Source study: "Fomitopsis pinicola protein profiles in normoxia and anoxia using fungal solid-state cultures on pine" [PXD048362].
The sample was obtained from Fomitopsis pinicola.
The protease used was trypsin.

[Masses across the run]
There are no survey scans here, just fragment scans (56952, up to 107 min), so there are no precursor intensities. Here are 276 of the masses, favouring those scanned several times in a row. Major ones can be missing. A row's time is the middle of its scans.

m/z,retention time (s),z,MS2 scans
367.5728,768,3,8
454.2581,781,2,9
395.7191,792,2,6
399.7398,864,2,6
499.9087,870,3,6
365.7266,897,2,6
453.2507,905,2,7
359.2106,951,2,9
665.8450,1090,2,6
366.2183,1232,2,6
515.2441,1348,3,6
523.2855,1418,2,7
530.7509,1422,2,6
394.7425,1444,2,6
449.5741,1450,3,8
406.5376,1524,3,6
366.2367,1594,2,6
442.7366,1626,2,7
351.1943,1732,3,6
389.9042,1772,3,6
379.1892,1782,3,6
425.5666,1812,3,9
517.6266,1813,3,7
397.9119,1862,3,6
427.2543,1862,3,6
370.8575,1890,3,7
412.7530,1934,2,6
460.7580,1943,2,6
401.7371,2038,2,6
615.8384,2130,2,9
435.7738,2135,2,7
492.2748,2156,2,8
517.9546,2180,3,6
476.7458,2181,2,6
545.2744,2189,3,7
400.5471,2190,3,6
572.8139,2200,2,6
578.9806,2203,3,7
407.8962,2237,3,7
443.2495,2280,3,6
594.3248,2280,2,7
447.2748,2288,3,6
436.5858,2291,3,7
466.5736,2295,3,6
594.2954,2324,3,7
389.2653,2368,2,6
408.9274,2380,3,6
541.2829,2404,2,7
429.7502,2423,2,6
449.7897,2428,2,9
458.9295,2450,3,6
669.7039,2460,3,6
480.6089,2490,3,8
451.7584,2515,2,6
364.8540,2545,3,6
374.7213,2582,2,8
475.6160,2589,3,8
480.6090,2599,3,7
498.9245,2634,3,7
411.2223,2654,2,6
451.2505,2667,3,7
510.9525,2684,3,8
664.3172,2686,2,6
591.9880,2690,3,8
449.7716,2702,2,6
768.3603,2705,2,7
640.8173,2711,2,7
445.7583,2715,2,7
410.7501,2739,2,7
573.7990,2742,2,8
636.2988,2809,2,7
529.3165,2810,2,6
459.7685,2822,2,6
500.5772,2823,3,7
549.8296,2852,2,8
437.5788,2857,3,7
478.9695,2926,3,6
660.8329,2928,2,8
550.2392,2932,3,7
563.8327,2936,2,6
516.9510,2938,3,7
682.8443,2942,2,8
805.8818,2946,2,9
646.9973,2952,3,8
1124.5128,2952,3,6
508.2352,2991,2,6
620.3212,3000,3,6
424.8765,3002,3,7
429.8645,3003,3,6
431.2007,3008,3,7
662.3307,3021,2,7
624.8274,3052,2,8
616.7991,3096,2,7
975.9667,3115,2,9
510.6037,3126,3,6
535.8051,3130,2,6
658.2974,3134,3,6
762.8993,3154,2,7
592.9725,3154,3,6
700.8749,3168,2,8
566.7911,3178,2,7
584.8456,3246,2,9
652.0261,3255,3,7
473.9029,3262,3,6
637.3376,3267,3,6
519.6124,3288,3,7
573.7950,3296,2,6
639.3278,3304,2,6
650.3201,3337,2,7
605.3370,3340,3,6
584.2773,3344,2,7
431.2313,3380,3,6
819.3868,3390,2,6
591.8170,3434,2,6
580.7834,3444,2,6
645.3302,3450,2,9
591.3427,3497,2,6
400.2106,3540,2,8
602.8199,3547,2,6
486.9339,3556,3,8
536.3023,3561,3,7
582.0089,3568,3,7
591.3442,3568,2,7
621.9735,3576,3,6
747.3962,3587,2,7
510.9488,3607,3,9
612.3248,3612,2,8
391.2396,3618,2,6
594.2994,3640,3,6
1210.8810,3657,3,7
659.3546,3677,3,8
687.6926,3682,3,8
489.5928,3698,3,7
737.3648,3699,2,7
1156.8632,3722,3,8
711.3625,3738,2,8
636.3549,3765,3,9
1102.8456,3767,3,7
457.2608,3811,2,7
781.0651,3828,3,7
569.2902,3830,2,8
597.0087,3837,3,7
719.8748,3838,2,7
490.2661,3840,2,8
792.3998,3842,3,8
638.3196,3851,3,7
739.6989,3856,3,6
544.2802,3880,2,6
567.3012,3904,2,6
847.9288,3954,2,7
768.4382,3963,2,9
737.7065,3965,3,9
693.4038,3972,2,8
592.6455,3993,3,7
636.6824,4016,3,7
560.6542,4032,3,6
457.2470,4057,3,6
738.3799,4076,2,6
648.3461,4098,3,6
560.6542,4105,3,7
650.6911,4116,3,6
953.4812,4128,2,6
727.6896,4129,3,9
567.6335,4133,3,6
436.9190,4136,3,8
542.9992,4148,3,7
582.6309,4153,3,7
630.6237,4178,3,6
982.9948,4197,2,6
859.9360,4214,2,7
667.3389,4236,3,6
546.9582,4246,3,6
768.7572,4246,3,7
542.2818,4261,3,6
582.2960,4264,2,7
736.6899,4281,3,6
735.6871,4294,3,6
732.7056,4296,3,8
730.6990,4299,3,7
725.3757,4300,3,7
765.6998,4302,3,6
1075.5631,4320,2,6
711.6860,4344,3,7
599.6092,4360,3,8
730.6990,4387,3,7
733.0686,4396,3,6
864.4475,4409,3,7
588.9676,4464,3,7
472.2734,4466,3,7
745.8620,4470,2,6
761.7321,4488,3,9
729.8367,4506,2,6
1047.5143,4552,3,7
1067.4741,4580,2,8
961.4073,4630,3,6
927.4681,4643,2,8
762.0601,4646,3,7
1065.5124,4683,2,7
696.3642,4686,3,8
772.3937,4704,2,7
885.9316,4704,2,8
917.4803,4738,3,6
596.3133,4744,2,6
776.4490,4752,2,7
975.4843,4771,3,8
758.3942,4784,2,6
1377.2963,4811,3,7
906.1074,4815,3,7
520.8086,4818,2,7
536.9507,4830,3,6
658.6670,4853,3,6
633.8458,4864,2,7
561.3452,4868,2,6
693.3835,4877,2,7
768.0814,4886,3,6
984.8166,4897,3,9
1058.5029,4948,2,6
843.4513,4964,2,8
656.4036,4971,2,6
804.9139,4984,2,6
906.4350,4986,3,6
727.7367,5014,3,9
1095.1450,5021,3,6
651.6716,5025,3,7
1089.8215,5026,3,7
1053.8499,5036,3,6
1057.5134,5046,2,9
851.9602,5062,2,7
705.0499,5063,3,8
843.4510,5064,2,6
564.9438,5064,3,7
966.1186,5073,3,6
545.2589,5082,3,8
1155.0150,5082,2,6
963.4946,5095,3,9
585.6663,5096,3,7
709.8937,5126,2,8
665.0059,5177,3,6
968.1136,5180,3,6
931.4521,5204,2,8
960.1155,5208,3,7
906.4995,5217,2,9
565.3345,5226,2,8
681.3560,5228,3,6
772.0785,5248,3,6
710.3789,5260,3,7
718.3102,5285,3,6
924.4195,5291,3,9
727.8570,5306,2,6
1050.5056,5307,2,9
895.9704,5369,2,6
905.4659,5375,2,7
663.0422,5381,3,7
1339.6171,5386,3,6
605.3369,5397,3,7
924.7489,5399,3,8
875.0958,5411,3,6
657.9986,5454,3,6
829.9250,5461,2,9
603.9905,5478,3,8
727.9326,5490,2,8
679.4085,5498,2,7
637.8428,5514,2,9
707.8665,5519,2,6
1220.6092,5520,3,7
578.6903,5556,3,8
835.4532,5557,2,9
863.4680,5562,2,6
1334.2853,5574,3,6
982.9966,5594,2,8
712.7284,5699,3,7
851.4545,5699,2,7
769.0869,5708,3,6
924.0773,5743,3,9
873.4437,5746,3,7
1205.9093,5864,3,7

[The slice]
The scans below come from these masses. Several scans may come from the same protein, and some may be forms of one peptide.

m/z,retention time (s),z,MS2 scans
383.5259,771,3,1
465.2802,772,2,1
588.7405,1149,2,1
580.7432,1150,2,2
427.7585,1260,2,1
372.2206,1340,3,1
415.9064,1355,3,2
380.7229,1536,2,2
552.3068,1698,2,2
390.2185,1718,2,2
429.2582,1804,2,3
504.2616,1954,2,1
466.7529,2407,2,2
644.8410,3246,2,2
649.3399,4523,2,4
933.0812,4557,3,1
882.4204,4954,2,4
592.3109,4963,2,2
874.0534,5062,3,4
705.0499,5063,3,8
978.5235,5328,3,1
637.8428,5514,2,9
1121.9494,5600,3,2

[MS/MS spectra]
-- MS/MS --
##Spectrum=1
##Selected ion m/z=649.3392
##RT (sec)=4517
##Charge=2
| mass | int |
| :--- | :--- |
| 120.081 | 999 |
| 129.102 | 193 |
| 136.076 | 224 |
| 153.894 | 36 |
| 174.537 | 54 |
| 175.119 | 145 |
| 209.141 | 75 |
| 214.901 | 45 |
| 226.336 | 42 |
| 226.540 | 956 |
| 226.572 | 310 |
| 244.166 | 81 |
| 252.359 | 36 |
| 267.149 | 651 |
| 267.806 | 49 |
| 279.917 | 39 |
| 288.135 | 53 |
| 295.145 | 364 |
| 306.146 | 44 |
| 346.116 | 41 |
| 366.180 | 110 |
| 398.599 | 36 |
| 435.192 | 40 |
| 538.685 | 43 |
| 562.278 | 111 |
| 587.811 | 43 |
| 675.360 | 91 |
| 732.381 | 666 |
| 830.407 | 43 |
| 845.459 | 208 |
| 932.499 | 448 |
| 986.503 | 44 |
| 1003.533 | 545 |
Labelled peaks:
immonium F	120.081
y1	175.119
a2	267.149
int(FAS-H2O)	288.135
b2	295.145
int(FAS)	306.146
b3	366.180
y4	562.278
y5	675.360
y6	732.381
y7	845.459
y8	932.499
y9-NH3	986.503
y9	1003.533
Interpretation: FFASLGLNC[Carbamidomethyl]IR
Chance of being right: 99%
From: Glycoside hydrolase family 5 domain-containing protein (FOMPIDRAFT_127526, S8EBG0, Fomitopsis schrenkii)

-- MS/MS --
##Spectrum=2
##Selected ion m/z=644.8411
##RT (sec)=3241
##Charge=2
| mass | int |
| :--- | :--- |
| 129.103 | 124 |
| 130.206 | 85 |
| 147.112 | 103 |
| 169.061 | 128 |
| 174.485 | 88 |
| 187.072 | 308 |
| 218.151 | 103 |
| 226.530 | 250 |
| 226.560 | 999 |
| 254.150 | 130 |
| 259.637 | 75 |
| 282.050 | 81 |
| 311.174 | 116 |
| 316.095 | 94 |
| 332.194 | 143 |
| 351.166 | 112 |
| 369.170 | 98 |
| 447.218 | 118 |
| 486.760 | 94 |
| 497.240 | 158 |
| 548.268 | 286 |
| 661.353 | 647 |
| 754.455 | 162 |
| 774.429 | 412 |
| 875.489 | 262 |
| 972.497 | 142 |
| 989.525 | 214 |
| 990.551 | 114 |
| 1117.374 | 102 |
Labelled peaks:
y1-H2O	129.103
y1	147.112
b2-H2O	169.061
b2	187.072
y2	218.151
y3	332.194
y4	447.218
y9-NH3^2	486.760
b5-H2O	497.240
y5	548.268
y6	661.353
y7	774.429
y8	875.489
y9-NH3	972.497
y9	989.525
Interpretation: EGLNTILTDNAK
Chance of being right: 99%
From: Glycoside hydrolase family 5 domain-containing protein (FOMPIDRAFT_127526, S8EBG0, Fomitopsis schrenkii)

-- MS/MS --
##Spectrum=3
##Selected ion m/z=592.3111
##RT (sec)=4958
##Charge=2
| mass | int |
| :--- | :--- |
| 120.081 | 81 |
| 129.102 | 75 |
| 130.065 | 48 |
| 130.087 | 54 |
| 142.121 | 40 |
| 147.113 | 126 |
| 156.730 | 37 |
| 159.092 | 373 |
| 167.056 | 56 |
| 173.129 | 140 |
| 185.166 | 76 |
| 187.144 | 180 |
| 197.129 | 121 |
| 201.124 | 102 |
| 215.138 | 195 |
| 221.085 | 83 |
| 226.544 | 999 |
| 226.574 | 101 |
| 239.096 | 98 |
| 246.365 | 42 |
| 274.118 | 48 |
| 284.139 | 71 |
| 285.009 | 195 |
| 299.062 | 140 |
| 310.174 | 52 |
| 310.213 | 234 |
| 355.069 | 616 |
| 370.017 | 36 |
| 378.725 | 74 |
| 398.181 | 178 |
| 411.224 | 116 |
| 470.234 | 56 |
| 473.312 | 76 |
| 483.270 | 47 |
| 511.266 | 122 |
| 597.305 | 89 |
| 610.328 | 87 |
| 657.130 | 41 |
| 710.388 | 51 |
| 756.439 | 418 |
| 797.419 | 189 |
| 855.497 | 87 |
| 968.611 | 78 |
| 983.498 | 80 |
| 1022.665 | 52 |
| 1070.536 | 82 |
Labelled peaks:
y1-H2O	129.102
y1-NH3	130.087
y1	147.113
immonium W	159.092
a2	173.129
b2	201.124
y2	310.174
y3	411.224
y4	597.305
y5	710.388
y6	797.419
y7	983.498
y8	1070.536
Interpretation: LSWSIWTYK
Chance of being right: 99%
From: Glycoside hydrolase family 5 domain-containing protein (FOMPIDRAFT_127526, S8EBG0, Fomitopsis schrenkii)

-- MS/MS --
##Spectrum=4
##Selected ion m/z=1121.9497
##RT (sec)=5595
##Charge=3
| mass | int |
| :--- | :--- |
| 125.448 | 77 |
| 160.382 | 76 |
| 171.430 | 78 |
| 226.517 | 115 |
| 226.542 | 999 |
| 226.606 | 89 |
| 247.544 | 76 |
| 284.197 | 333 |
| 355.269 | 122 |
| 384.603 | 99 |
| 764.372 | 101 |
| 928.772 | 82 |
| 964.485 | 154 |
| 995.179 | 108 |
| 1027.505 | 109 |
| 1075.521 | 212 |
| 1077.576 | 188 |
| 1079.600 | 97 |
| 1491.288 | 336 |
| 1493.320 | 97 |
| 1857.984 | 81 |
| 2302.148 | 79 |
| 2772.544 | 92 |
Labelled peaks:
b3	284.197
y7	764.372
y9	964.485
y10	1077.576
y30^2	1491.288
Interpretation: IGIVPQGGNTGLVGGSVPVKDELVLSLGSMNSVR[Methyl]
Chance of being right: 35%
From: FAD-binding PCMH-type domain-containing protein (FOMPIDRAFT_1021929, S8FSP5, Fomitopsis schrenkii), if the peptide is right

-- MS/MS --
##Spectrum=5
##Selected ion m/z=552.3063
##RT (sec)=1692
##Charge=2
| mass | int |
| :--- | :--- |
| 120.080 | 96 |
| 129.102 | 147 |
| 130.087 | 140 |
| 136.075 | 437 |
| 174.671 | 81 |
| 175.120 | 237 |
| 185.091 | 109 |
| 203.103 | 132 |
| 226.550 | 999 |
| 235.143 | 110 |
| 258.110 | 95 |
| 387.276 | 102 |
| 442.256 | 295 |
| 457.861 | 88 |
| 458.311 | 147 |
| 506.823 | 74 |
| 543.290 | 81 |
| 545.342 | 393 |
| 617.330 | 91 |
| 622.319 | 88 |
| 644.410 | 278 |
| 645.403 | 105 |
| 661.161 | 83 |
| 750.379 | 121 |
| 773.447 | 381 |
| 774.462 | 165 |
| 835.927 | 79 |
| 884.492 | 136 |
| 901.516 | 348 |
Labelled peaks:
y1	175.120
b2-H2O	185.091
b2	203.103
int(QE)	258.110
y3	387.276
y8-H2O^2	442.256
y4	458.311
y5	545.342
y6	644.410
y7	773.447
y8-NH3	884.492
y8	901.516
Interpretation: TTQEVSAIVR
Chance of being right: 99%
From: FAD-binding PCMH-type domain-containing protein (FOMPIDRAFT_1021929, S8FSP5, Fomitopsis schrenkii)

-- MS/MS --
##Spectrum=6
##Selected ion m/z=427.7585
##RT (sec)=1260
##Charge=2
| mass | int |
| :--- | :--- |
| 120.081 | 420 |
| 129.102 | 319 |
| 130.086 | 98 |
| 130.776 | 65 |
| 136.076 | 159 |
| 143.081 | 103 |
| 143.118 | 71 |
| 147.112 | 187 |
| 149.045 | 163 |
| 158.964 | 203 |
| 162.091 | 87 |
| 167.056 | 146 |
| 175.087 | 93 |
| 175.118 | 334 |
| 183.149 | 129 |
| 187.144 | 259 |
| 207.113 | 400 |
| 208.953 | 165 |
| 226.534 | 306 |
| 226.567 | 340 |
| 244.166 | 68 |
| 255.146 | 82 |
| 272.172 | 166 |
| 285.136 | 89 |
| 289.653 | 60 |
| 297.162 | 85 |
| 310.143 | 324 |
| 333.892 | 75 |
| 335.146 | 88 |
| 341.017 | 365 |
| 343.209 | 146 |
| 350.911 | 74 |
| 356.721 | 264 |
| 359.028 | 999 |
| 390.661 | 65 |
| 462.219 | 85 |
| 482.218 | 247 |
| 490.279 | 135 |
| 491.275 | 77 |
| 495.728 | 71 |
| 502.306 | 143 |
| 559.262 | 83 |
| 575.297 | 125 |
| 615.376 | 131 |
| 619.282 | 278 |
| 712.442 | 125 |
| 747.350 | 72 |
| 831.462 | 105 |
Labelled peaks:
y1-H2O	129.102
y1-NH3	130.086
b2	143.081
y1	147.112
y6^2	356.721
y4	502.306
y5	615.376
y6	712.442
Interpretation: AAPINQLK
Chance of being right: 65%
From: HotDog ACOT-type domain-containing protein (FOMPIDRAFT_1128775, S8FFW1, Fomitopsis schrenkii), if the peptide is right

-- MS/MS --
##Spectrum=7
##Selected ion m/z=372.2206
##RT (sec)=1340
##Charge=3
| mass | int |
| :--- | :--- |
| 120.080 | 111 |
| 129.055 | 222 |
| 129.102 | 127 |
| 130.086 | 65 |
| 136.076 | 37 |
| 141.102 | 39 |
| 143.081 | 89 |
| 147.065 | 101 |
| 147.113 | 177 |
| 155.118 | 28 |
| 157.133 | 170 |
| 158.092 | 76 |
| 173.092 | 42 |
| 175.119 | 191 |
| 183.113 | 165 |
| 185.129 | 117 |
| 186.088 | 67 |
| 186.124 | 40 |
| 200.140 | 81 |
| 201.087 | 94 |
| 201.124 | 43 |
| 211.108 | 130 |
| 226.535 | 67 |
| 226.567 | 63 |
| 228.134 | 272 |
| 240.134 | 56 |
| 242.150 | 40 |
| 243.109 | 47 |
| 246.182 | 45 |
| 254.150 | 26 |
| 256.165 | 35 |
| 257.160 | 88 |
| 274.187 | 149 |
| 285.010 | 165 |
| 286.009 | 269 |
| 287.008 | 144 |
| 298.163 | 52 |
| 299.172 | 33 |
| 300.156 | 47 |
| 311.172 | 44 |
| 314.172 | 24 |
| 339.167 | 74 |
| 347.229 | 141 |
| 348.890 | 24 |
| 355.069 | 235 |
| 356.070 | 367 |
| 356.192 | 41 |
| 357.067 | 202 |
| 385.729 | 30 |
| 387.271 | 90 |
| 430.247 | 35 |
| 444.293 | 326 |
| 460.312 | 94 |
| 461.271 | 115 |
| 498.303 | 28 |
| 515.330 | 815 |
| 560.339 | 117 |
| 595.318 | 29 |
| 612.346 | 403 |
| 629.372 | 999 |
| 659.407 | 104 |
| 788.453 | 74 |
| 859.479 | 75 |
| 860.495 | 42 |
Labelled peaks:
y1-H2O	129.102
y1-NH3	130.086
b2	143.081
y1	147.113
b3	256.165
y8^2	430.247
y4	461.271
y5	560.339
y6	659.407
y7	788.453
y8	859.479
Interpretation: AALAEVVGKEK
Chance of being right: 90%
From: Glycoside hydrolase family 5 domain-containing protein (FOMPIDRAFT_127526, S8EBG0, Fomitopsis schrenkii)

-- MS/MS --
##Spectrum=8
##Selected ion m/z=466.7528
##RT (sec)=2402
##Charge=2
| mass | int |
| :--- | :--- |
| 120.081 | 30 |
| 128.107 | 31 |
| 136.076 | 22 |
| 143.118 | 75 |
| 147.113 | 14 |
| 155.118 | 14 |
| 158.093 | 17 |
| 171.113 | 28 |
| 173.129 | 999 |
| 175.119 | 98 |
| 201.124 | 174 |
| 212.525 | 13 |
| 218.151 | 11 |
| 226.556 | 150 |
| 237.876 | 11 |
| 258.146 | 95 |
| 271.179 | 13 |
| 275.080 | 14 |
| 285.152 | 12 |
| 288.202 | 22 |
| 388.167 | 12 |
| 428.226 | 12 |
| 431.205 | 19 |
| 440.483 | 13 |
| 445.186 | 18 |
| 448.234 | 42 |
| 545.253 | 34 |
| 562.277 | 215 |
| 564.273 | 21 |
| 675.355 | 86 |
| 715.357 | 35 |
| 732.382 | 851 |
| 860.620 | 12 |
Compared with scan 1, this peptide measures about 365.17 Da lighter. Recurring here: scan 1's y1, y4, y5 and y6.
Labelled peaks:
int(LG-CO)	143.118
y1-NH3	158.093
int(LG)	171.113
a2	173.129
y1	175.119
b2	201.124
b3	258.146
y2-NH3	271.179
int(NC[Carbamidomethyl])	275.080
y2	288.202
int(LNC[Carbamidomethyl])	388.167
y3-NH3	431.205
int(GLNC[Carbamidomethyl])	445.186
y3	448.234
y4-NH3	545.253
y4	562.277
y5	675.355
y6-NH3	715.357
y6	732.382
Interpretation: SLGLNC[Carbamidomethyl]IR
Chance of being right: 99%
From: Glycoside hydrolase family 5 domain-containing protein (FOMPIDRAFT_127526, S8EBG0, Fomitopsis schrenkii)

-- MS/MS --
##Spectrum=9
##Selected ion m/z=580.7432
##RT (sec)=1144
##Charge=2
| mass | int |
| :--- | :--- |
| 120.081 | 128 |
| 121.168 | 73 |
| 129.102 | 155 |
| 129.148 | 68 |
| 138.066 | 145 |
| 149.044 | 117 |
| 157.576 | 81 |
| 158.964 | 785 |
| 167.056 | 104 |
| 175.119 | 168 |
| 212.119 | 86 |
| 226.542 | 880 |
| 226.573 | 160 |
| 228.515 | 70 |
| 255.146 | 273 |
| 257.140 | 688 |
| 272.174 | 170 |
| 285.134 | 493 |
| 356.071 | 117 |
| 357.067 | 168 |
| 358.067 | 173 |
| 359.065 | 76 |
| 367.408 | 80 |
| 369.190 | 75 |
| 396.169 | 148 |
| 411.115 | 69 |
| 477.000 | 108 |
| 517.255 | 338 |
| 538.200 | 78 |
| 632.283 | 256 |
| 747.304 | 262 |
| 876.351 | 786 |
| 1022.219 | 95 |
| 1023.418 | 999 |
Labelled peaks:
immonium F	120.081
y1	175.119
y2-NH3	255.146
a2	257.140
y2	272.174
b2	285.134
y3-NH3	369.190
b3-H2O	396.169
y4	517.255
y5	632.283
y6	747.304
y7	876.351
y8	1023.418
Interpretation: HFEDDMNPR
Chance of being right: 99%
From: Glycoside hydrolase family 5 domain-containing protein (FOMPIDRAFT_127526, S8EBG0, Fomitopsis schrenkii)

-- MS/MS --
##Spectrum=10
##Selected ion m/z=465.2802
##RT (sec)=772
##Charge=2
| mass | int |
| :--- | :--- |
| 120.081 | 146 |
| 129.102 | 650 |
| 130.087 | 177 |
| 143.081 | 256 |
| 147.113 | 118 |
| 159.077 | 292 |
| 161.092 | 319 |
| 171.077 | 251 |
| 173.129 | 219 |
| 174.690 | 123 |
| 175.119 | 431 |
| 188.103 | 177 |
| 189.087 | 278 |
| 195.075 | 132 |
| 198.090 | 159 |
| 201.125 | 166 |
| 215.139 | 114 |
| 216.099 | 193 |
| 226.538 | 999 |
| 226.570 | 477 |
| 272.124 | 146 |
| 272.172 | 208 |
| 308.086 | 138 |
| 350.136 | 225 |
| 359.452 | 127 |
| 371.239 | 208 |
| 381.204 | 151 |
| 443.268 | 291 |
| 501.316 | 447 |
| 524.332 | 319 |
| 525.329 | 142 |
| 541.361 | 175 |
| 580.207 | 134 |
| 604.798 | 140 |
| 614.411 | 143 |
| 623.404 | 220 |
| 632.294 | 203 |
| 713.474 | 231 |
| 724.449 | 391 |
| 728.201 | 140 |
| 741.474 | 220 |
Labelled peaks:
a2	161.092
b2-H2O	171.077
y1	175.119
b2	189.087
b3-H2O	272.124
y2	272.172
y6^2	371.239
y4-NH3	524.332
y4	541.361
y5-NH3	623.404
y6-NH3	724.449
y6	741.474
Interpretation: STTVLRPR
Chance of being right: 60%
From: FAD-binding PCMH-type domain-containing protein (FOMPIDRAFT_1021929, S8FSP5, Fomitopsis schrenkii), if the peptide is right

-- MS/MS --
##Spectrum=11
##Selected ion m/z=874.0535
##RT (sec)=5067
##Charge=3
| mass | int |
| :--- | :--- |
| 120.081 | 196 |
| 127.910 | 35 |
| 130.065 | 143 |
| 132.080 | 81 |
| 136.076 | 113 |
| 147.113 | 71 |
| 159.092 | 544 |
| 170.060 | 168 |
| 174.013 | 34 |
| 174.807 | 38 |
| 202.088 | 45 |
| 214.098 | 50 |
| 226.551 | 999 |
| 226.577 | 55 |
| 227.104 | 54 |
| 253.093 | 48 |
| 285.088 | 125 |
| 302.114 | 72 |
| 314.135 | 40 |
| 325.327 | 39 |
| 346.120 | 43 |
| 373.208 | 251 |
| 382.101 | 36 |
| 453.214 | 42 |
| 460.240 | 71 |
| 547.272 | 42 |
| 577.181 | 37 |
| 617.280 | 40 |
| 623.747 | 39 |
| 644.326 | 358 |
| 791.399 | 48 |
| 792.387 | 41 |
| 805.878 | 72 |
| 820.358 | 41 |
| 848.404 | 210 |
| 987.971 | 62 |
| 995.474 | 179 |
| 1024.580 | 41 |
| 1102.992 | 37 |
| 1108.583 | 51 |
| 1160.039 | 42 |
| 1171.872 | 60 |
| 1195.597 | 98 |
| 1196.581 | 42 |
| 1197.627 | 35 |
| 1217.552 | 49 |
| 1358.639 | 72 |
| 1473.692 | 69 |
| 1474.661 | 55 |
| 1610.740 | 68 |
Labelled peaks:
immonium F	120.081
immonium Y	136.076
y1	147.113
immonium W	159.092
int(PE)	227.104
int(HD)	253.093
b2	302.114
int(SPE)	314.135
int(NC[Carbamidomethyl]A)	346.120
y3	373.208
y4	460.240
y5	547.272
y6	644.326
y7	791.399
y14^2	805.878
y8	848.404
y9	995.474
y19^2	1102.992
y10	1108.583
y20^2	1160.039
y11	1195.597
y21^2	1217.552
y12	1358.639
y13	1473.692
y14	1610.740
Interpretation: WDNC[Carbamidomethyl]AYSIHDYSLFGFPSSPEK
Chance of being right: 99%
From: Glycoside hydrolase family 5 domain-containing protein (FOMPIDRAFT_127526, S8EBG0, Fomitopsis schrenkii)

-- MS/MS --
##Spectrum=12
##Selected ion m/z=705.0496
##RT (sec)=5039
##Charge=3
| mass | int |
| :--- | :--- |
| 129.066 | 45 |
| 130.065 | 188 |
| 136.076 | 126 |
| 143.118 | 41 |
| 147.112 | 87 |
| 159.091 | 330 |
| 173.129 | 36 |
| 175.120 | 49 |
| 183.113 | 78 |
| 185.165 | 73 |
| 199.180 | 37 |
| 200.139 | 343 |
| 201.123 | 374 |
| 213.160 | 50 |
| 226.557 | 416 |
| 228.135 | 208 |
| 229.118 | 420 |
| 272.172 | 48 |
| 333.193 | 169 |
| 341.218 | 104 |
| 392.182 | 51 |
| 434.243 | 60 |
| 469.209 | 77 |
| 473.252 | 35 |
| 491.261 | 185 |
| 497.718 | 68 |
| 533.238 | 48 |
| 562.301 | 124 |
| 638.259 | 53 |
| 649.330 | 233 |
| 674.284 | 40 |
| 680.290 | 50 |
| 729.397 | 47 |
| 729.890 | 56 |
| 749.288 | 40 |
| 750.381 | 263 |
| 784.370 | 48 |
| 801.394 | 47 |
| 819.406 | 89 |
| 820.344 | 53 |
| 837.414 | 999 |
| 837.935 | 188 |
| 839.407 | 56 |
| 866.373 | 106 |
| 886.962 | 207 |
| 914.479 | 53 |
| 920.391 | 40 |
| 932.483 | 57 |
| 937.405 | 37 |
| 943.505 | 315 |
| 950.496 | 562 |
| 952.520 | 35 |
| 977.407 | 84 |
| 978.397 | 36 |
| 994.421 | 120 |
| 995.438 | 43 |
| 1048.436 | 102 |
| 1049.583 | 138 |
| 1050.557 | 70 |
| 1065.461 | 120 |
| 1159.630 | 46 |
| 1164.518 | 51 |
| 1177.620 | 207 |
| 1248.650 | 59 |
Labelled peaks:
immonium W	159.091
y1	175.120
a2	200.139
b2	228.135
b3	341.218
y11^2	729.397
y14^2	886.962
y15^2	943.505
Interpretation: NILVSEFLVRPWAEHFR
Chance of being right: 90%
From: Glycoside hydrolase family 5 domain-containing protein (FOMPIDRAFT_127526, S8EBG0, Fomitopsis schrenkii)

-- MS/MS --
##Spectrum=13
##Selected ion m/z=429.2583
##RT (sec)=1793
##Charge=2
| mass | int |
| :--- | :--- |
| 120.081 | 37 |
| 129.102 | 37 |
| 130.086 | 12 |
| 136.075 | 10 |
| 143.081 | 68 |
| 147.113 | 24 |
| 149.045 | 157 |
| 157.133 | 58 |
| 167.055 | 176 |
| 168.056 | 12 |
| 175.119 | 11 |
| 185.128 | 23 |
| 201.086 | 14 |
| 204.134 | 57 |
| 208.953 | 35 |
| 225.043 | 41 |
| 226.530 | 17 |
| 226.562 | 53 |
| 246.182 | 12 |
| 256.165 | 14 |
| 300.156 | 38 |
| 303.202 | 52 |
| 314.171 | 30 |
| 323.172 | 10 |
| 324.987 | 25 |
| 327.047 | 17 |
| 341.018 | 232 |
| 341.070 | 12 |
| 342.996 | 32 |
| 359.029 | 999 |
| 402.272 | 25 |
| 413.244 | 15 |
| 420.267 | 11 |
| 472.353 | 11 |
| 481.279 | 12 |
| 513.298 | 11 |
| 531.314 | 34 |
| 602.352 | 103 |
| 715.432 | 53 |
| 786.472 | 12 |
Compared with scan 7, the neutral mass is about 257.14 Da lighter. The peaks in common include scan 7's b2, b3 and y1. Shifted by that mass: that scan's y4 to 204.134 (y2 here), y5 to 303.202 (y3 here), y6 to 402.272 (y4 here), y7 to 531.314 (y5 here), y8 to 602.352 (y6 here).
Labelled peaks:
y1-H2O	129.102
y1-NH3	130.086
b2	143.081
y1	147.113
y2	204.134
b3	256.165
y3	303.202
y4	402.272
y5-H2O	513.298
y5	531.314
y6	602.352
y7	715.432
y8	786.472
Interpretation: AALAEVVGK
Chance of being right: 99%
From: Glycoside hydrolase family 5 domain-containing protein (FOMPIDRAFT_127526, S8EBG0, Fomitopsis schrenkii)

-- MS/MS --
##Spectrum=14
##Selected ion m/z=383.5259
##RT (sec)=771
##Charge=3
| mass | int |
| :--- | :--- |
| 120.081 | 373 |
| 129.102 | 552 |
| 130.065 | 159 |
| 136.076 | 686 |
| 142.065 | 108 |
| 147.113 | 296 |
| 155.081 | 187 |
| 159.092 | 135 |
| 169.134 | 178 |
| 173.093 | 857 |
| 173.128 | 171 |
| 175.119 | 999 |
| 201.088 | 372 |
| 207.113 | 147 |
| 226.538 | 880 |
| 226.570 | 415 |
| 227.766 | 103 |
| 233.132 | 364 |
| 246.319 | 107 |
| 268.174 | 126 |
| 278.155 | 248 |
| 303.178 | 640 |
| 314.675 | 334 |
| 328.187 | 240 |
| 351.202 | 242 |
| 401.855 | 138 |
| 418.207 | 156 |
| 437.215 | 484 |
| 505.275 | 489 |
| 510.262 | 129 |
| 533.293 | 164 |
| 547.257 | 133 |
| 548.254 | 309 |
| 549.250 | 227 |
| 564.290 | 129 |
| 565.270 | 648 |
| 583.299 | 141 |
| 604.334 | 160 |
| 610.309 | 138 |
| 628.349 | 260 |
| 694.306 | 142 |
Labelled peaks:
immonium W	159.092
y1	175.119
b2-NH3	268.174
y2	303.178
y3	418.207
y4	549.250
b4-NH3	583.299
Interpretation: KREWMDQR
Chance of being right: 98%
From: Glycoside hydrolase family 5 domain-containing protein (FOMPIDRAFT_127526, S8EBG0, Fomitopsis schrenkii)

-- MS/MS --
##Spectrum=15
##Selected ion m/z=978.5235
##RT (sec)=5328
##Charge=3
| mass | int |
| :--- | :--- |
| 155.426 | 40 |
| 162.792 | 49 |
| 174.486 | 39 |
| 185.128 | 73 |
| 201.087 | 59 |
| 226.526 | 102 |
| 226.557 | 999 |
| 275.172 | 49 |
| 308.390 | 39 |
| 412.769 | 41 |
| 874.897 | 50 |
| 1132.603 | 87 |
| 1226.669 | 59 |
Labelled peaks:
b2	185.128
y2	275.172
y20^2	1132.603
Interpretation: LAIDAWGADDTHVRPVYQPLIDLVQK
Chance of being right: 60%
From: Glycoside hydrolase family 5 domain-containing protein (FOMPIDRAFT_127526, S8EBG0, Fomitopsis schrenkii), if the peptide is right

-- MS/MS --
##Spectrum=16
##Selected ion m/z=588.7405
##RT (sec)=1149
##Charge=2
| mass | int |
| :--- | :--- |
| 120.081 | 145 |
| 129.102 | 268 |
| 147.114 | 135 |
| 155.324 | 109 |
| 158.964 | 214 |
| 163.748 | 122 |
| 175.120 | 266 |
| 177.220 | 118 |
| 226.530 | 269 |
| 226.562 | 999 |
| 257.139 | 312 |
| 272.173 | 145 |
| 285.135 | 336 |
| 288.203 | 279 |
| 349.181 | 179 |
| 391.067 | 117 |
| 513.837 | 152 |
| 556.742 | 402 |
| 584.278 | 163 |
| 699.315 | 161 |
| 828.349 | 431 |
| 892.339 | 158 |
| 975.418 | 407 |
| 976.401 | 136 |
Relative to scan 9, the neutral mass is about 15.99 Da heavier. The peaks in common include scan 9's b2, y1 and y2. Moved by the same mass: scan 9's y7 to 892.339.
Labelled peaks:
immonium F	120.081
y1	175.120
a2	257.139
y2	272.173
b2	285.135
precursor-CH4SO^2	556.742
y5-CH4SO	584.278
y7-CH4SO	828.349
y7	892.339
y8-CH4SO	975.418
Interpretation: HFEDDM[Oxidation]NPR
Chance of being right: 90%
From: Glycoside hydrolase family 5 domain-containing protein (FOMPIDRAFT_127526, S8EBG0, Fomitopsis schrenkii)

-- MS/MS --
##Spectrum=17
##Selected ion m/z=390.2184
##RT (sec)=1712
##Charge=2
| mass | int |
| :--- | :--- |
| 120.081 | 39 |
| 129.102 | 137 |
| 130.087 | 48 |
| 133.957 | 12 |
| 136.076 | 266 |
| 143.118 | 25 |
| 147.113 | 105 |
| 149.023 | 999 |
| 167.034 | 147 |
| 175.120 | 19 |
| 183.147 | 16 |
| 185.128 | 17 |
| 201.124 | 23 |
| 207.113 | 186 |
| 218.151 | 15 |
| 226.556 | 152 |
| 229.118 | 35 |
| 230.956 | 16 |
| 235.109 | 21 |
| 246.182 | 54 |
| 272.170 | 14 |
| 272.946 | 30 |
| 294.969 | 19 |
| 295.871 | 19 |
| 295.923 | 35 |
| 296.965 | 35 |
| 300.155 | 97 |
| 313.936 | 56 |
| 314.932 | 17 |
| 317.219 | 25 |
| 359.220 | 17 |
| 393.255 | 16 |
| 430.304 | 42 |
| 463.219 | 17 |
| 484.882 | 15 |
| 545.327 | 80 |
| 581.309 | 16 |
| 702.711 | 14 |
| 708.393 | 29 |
Labelled peaks:
y1-H2O	129.102
y1-NH3	130.087
immonium Y	136.076
y1	147.113
a2	207.113
b2	235.109
y2	246.182
int(DLA)	300.155
y3	317.219
y4	430.304
b4	463.219
y5	545.327
y6	708.393
Interpretation: AYDLAVK
Chance of being right: 95%
From: FAD-binding PCMH-type domain-containing protein (FOMPIDRAFT_1021929, S8FSP5, Fomitopsis schrenkii)

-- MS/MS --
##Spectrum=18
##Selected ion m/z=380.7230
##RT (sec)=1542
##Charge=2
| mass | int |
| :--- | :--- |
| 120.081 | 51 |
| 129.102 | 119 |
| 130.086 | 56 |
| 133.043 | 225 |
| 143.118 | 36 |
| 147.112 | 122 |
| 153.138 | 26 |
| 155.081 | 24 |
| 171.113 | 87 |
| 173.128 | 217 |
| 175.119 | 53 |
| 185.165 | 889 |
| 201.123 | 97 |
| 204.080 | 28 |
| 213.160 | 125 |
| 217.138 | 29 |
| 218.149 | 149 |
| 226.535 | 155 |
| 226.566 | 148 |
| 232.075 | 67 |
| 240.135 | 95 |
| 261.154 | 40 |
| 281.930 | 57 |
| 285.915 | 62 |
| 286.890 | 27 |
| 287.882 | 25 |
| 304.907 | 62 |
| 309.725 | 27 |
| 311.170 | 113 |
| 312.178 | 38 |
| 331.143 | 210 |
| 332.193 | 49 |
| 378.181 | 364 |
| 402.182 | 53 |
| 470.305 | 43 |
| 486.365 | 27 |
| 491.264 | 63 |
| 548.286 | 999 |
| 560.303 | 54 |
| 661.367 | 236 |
Labelled peaks:
y1-H2O	129.102
y1-NH3	130.086
immonium C(cam)	133.043
int(IG-CO)	143.118
y1	147.112
int(IG)	171.113
a2	185.165
y2-NH3	201.123
int(C[Carbamidomethyl]A-CO)	204.080
b2	213.160
y2	218.149
int(C[Carbamidomethyl]A)	232.075
int(GLC[Carbamidomethyl])	331.143
y3	378.181
int(GLC[Carbamidomethyl]A)	402.182
y4	491.264
y5	548.286
y6	661.367
Interpretation: VIGLC[Carbamidomethyl]AK
Chance of being right: 99%
From: Glycoside hydrolase family 5 domain-containing protein (FOMPIDRAFT_127526, S8EBG0, Fomitopsis schrenkii)

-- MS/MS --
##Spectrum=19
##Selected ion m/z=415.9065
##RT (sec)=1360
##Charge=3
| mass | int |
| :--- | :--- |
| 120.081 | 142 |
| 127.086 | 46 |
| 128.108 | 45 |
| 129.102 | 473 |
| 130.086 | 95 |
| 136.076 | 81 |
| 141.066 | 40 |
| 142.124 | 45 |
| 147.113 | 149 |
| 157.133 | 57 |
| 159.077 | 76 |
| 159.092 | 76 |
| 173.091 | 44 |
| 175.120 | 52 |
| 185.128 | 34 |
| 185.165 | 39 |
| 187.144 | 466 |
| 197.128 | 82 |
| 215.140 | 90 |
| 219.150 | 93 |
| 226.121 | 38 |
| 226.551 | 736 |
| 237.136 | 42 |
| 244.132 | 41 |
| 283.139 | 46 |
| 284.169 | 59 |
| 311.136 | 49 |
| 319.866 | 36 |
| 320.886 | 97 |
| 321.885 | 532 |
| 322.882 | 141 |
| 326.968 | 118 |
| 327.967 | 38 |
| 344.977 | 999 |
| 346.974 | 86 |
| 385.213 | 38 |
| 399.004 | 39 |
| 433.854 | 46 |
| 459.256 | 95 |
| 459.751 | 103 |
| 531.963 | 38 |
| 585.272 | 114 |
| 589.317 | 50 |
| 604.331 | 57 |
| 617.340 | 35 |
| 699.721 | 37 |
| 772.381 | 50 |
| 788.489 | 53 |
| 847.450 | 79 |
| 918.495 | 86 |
Labelled peaks:
y1-H2O	129.102
y1-NH3	130.086
y1	147.113
a2	187.144
b2-H2O	197.128
b2	215.140
y8^2	459.751
y8	918.495
Interpretation: LTITNNTELVK
Chance of being right: 90%
From: Uncharacterized protein (FOMPIDRAFT_1118659, S8EGG3, Fomitopsis schrenkii)

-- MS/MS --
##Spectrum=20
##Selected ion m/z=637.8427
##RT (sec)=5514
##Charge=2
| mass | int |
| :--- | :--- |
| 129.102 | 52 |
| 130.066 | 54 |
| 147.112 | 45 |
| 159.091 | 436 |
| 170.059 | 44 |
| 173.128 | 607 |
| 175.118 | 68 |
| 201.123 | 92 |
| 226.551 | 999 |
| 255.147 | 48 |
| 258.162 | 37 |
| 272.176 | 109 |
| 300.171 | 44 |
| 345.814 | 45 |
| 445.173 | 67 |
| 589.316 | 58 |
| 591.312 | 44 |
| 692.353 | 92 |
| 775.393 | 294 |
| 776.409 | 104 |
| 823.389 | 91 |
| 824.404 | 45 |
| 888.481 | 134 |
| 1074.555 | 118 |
Labelled peaks:
y1-H2O	129.102
y1	147.112
immonium W	159.091
a2	173.128
b2	201.123
int(WL-CO)	272.176
int(WL)	300.171
y5	589.316
y6	775.393
y7	888.481
y8	1074.555
Interpretation: TVWLWEELAK
Chance of being right: 99%
From: Glycoside hydrolase family 5 domain-containing protein (FOMPIDRAFT_127526, S8EBG0, Fomitopsis schrenkii)

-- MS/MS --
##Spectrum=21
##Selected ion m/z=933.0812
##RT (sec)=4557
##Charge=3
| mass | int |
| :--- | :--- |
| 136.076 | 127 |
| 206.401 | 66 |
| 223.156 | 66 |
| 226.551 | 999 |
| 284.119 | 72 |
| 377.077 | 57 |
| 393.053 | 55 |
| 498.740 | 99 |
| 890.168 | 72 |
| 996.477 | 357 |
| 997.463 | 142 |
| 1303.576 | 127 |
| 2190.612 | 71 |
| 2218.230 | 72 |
Labelled peaks:
immonium Y	136.076
y8^2	498.740
y8	996.477
y11	1303.576
Interpretation: GAGLGGWM[Oxidation]NMENFISGYPGC[Carbamidomethyl]EHQIR
Chance of being right: 30%
Not ruled out: GAGLGGWMNM[Oxidation]ENFISGYPGC[Carbamidomethyl]EHQIR - 30%
The doubt is over which residue is modified.
From: Glycoside hydrolase family 5 domain-containing protein (FOMPIDRAFT_127526, S8EBG0, Fomitopsis schrenkii), if the peptide is right

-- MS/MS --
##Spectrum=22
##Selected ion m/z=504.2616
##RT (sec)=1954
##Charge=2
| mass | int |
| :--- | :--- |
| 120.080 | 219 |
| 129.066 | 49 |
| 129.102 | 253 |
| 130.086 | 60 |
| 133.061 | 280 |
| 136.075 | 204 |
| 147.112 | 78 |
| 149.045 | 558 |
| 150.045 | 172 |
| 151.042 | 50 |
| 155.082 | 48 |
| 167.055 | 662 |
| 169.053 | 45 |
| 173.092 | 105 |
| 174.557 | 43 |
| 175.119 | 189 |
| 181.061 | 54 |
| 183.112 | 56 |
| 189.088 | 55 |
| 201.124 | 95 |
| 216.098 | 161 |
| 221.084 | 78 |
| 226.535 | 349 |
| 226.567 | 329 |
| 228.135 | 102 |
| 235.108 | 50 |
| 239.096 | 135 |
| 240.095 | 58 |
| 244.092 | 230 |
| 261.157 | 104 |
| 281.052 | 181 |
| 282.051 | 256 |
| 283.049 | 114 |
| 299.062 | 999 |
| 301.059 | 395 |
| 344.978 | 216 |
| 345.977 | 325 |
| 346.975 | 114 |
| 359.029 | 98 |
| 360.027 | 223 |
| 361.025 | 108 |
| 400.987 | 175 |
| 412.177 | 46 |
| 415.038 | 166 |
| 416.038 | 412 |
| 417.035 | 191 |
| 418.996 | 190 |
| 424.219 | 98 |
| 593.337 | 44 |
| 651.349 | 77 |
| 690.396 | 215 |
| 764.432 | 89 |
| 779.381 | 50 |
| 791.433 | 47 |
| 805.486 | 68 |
Labelled peaks:
y1-H2O	129.102
y1-NH3	130.086
immonium Y	136.075
y1	147.112
a2	216.098
b2	244.092
y2	261.157
y3	424.219
y5	651.349
y6	764.432
Interpretation: DQLNIYNK
Chance of being right: 90%
From: Glycoside hydrolase family 5 domain-containing protein (FOMPIDRAFT_127526, S8EBG0, Fomitopsis schrenkii)

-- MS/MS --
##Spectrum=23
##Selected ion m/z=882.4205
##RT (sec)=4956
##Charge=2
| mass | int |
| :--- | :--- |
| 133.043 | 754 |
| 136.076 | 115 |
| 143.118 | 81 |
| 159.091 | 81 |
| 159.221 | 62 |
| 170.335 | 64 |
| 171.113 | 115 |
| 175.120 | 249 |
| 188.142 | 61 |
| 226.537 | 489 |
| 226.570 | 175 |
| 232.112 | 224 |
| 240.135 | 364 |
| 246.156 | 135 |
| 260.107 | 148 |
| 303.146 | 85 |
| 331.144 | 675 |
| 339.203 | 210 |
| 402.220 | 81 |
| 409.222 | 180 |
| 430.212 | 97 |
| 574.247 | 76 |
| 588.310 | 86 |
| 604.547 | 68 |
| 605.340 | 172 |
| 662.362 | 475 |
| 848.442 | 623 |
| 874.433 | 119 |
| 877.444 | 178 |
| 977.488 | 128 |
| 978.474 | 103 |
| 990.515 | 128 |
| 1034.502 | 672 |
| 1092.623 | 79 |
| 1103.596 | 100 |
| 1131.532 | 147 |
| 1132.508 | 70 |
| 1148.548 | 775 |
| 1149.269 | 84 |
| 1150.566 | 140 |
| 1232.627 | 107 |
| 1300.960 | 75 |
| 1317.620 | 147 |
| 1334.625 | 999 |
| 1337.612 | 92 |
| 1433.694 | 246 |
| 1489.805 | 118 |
Labelled peaks:
immonium C(cam)	133.043
immonium Y	136.076
a2	143.118
immonium W	159.091
b2	171.113
y1	175.120
int(C[Carbamidomethyl]V-CO)	232.112
y2	246.156
int(C[Carbamidomethyl]V)	260.107
a3	303.146
b3	331.144
a4	402.220
y3	409.222
b4	430.212
y5-NH3	588.310
y5	605.340
y6	662.362
y7	848.442
y8	977.488
y9	1034.502
y10-NH3	1131.532
y10	1148.548
y11	1334.625
b12-H2O	1337.612
y12	1433.694
Interpretation: GLC[Carbamidomethyl]VWNGEWGPVYAR
Chance of being right: 99%
From: Glycoside hydrolase family 5 domain-containing protein (FOMPIDRAFT_127526, S8EBG0, Fomitopsis schrenkii)

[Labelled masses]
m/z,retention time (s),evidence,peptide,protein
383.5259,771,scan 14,KREWMDQR,Glycoside hydrolase family 5 domain-containing protein (S8EBG0)
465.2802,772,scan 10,STTVLRPR (uncertain),"FAD-binding PCMH-type domain-containing protein (S8FSP5), if the peptide is right"
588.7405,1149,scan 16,HFEDDM[Oxidation]NPR,Glycoside hydrolase family 5 domain-containing protein (S8EBG0)
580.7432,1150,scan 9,HFEDDMNPR,Glycoside hydrolase family 5 domain-containing protein (S8EBG0)
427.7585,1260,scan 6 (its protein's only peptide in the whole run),AAPINQLK (uncertain),"HotDog ACOT-type domain-containing protein (S8FFW1), if the peptide is right (rests on one peptide)"
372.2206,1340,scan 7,AALAEVVGKEK,Glycoside hydrolase family 5 domain-containing protein (S8EBG0)
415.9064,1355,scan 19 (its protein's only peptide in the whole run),LTITNNTELVK,Uncharacterized protein (S8EGG3) (rests on one peptide)
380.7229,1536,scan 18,VIGLC[Carbamidomethyl]AK,Glycoside hydrolase family 5 domain-containing protein (S8EBG0)
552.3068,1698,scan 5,TTQEVSAIVR,FAD-binding PCMH-type domain-containing protein (S8FSP5)
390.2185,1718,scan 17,AYDLAVK,FAD-binding PCMH-type domain-containing protein (S8FSP5)
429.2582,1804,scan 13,AALAEVVGK,Glycoside hydrolase family 5 domain-containing protein (S8EBG0)
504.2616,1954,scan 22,DQLNIYNK,Glycoside hydrolase family 5 domain-containing protein (S8EBG0)
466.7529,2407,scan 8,SLGLNC[Carbamidomethyl]IR,Glycoside hydrolase family 5 domain-containing protein (S8EBG0)
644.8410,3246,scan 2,EGLNTILTDNAK,Glycoside hydrolase family 5 domain-containing protein (S8EBG0)
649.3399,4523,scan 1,FFASLGLNC[Carbamidomethyl]IR,Glycoside hydrolase family 5 domain-containing protein (S8EBG0)
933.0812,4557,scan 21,GAGLGGWM[Oxidation]NMENFISGYPGC[Carbamidomethyl]EHQIR (only a guess),"Glycoside hydrolase family 5 domain-containing protein (S8EBG0), if the peptide is right"
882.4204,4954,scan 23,GLC[Carbamidomethyl]VWNGEWGPVYAR,Glycoside hydrolase family 5 domain-containing protein (S8EBG0)
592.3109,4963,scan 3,LSWSIWTYK,Glycoside hydrolase family 5 domain-containing protein (S8EBG0)
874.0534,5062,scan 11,WDNC[Carbamidomethyl]AYSIHDYSLFGFPSSPEK,Glycoside hydrolase family 5 domain-containing protein (S8EBG0)
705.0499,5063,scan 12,NILVSEFLVRPWAEHFR,Glycoside hydrolase family 5 domain-containing protein (S8EBG0)
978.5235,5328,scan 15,LAIDAWGADDTHVRPVYQPLIDLVQK (uncertain),"Glycoside hydrolase family 5 domain-containing protein (S8EBG0), if the peptide is right"
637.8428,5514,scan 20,TVWLWEELAK,Glycoside hydrolase family 5 domain-containing protein (S8EBG0)
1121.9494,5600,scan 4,IGIVPQGGNTGLVGGSVPVKDELVLSLGSMNSVR[Methyl] (only a guess),"FAD-binding PCMH-type domain-containing protein (S8FSP5), if the peptide is right"

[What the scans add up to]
- Scans 1, 2, 3, 7, 8, 9, 11, 12, 13, 14, 16, 18, 20, 22 and 23: 14 peptides of Glycoside hydrolase family 5 domain-containing protein (FOMPIDRAFT_127526, S8EBG0, Fomitopsis schrenkii). These scans cover residues 48-58, 78-88, 95-103, 116-122, 163-172, 238-259, 277-299, 320-327, 330-338, 420-436 and 459-470 of its 474 residues. Scans 15 and 21 may belong here too.
- Scans 5 and 17: 2 peptides of FAD-binding PCMH-type domain-containing protein (FOMPIDRAFT_1021929, S8FSP5, Fomitopsis schrenkii). These scans cover residues 82-91 and 291-297 of its 506 residues. Scans 4 and 10 may belong here too.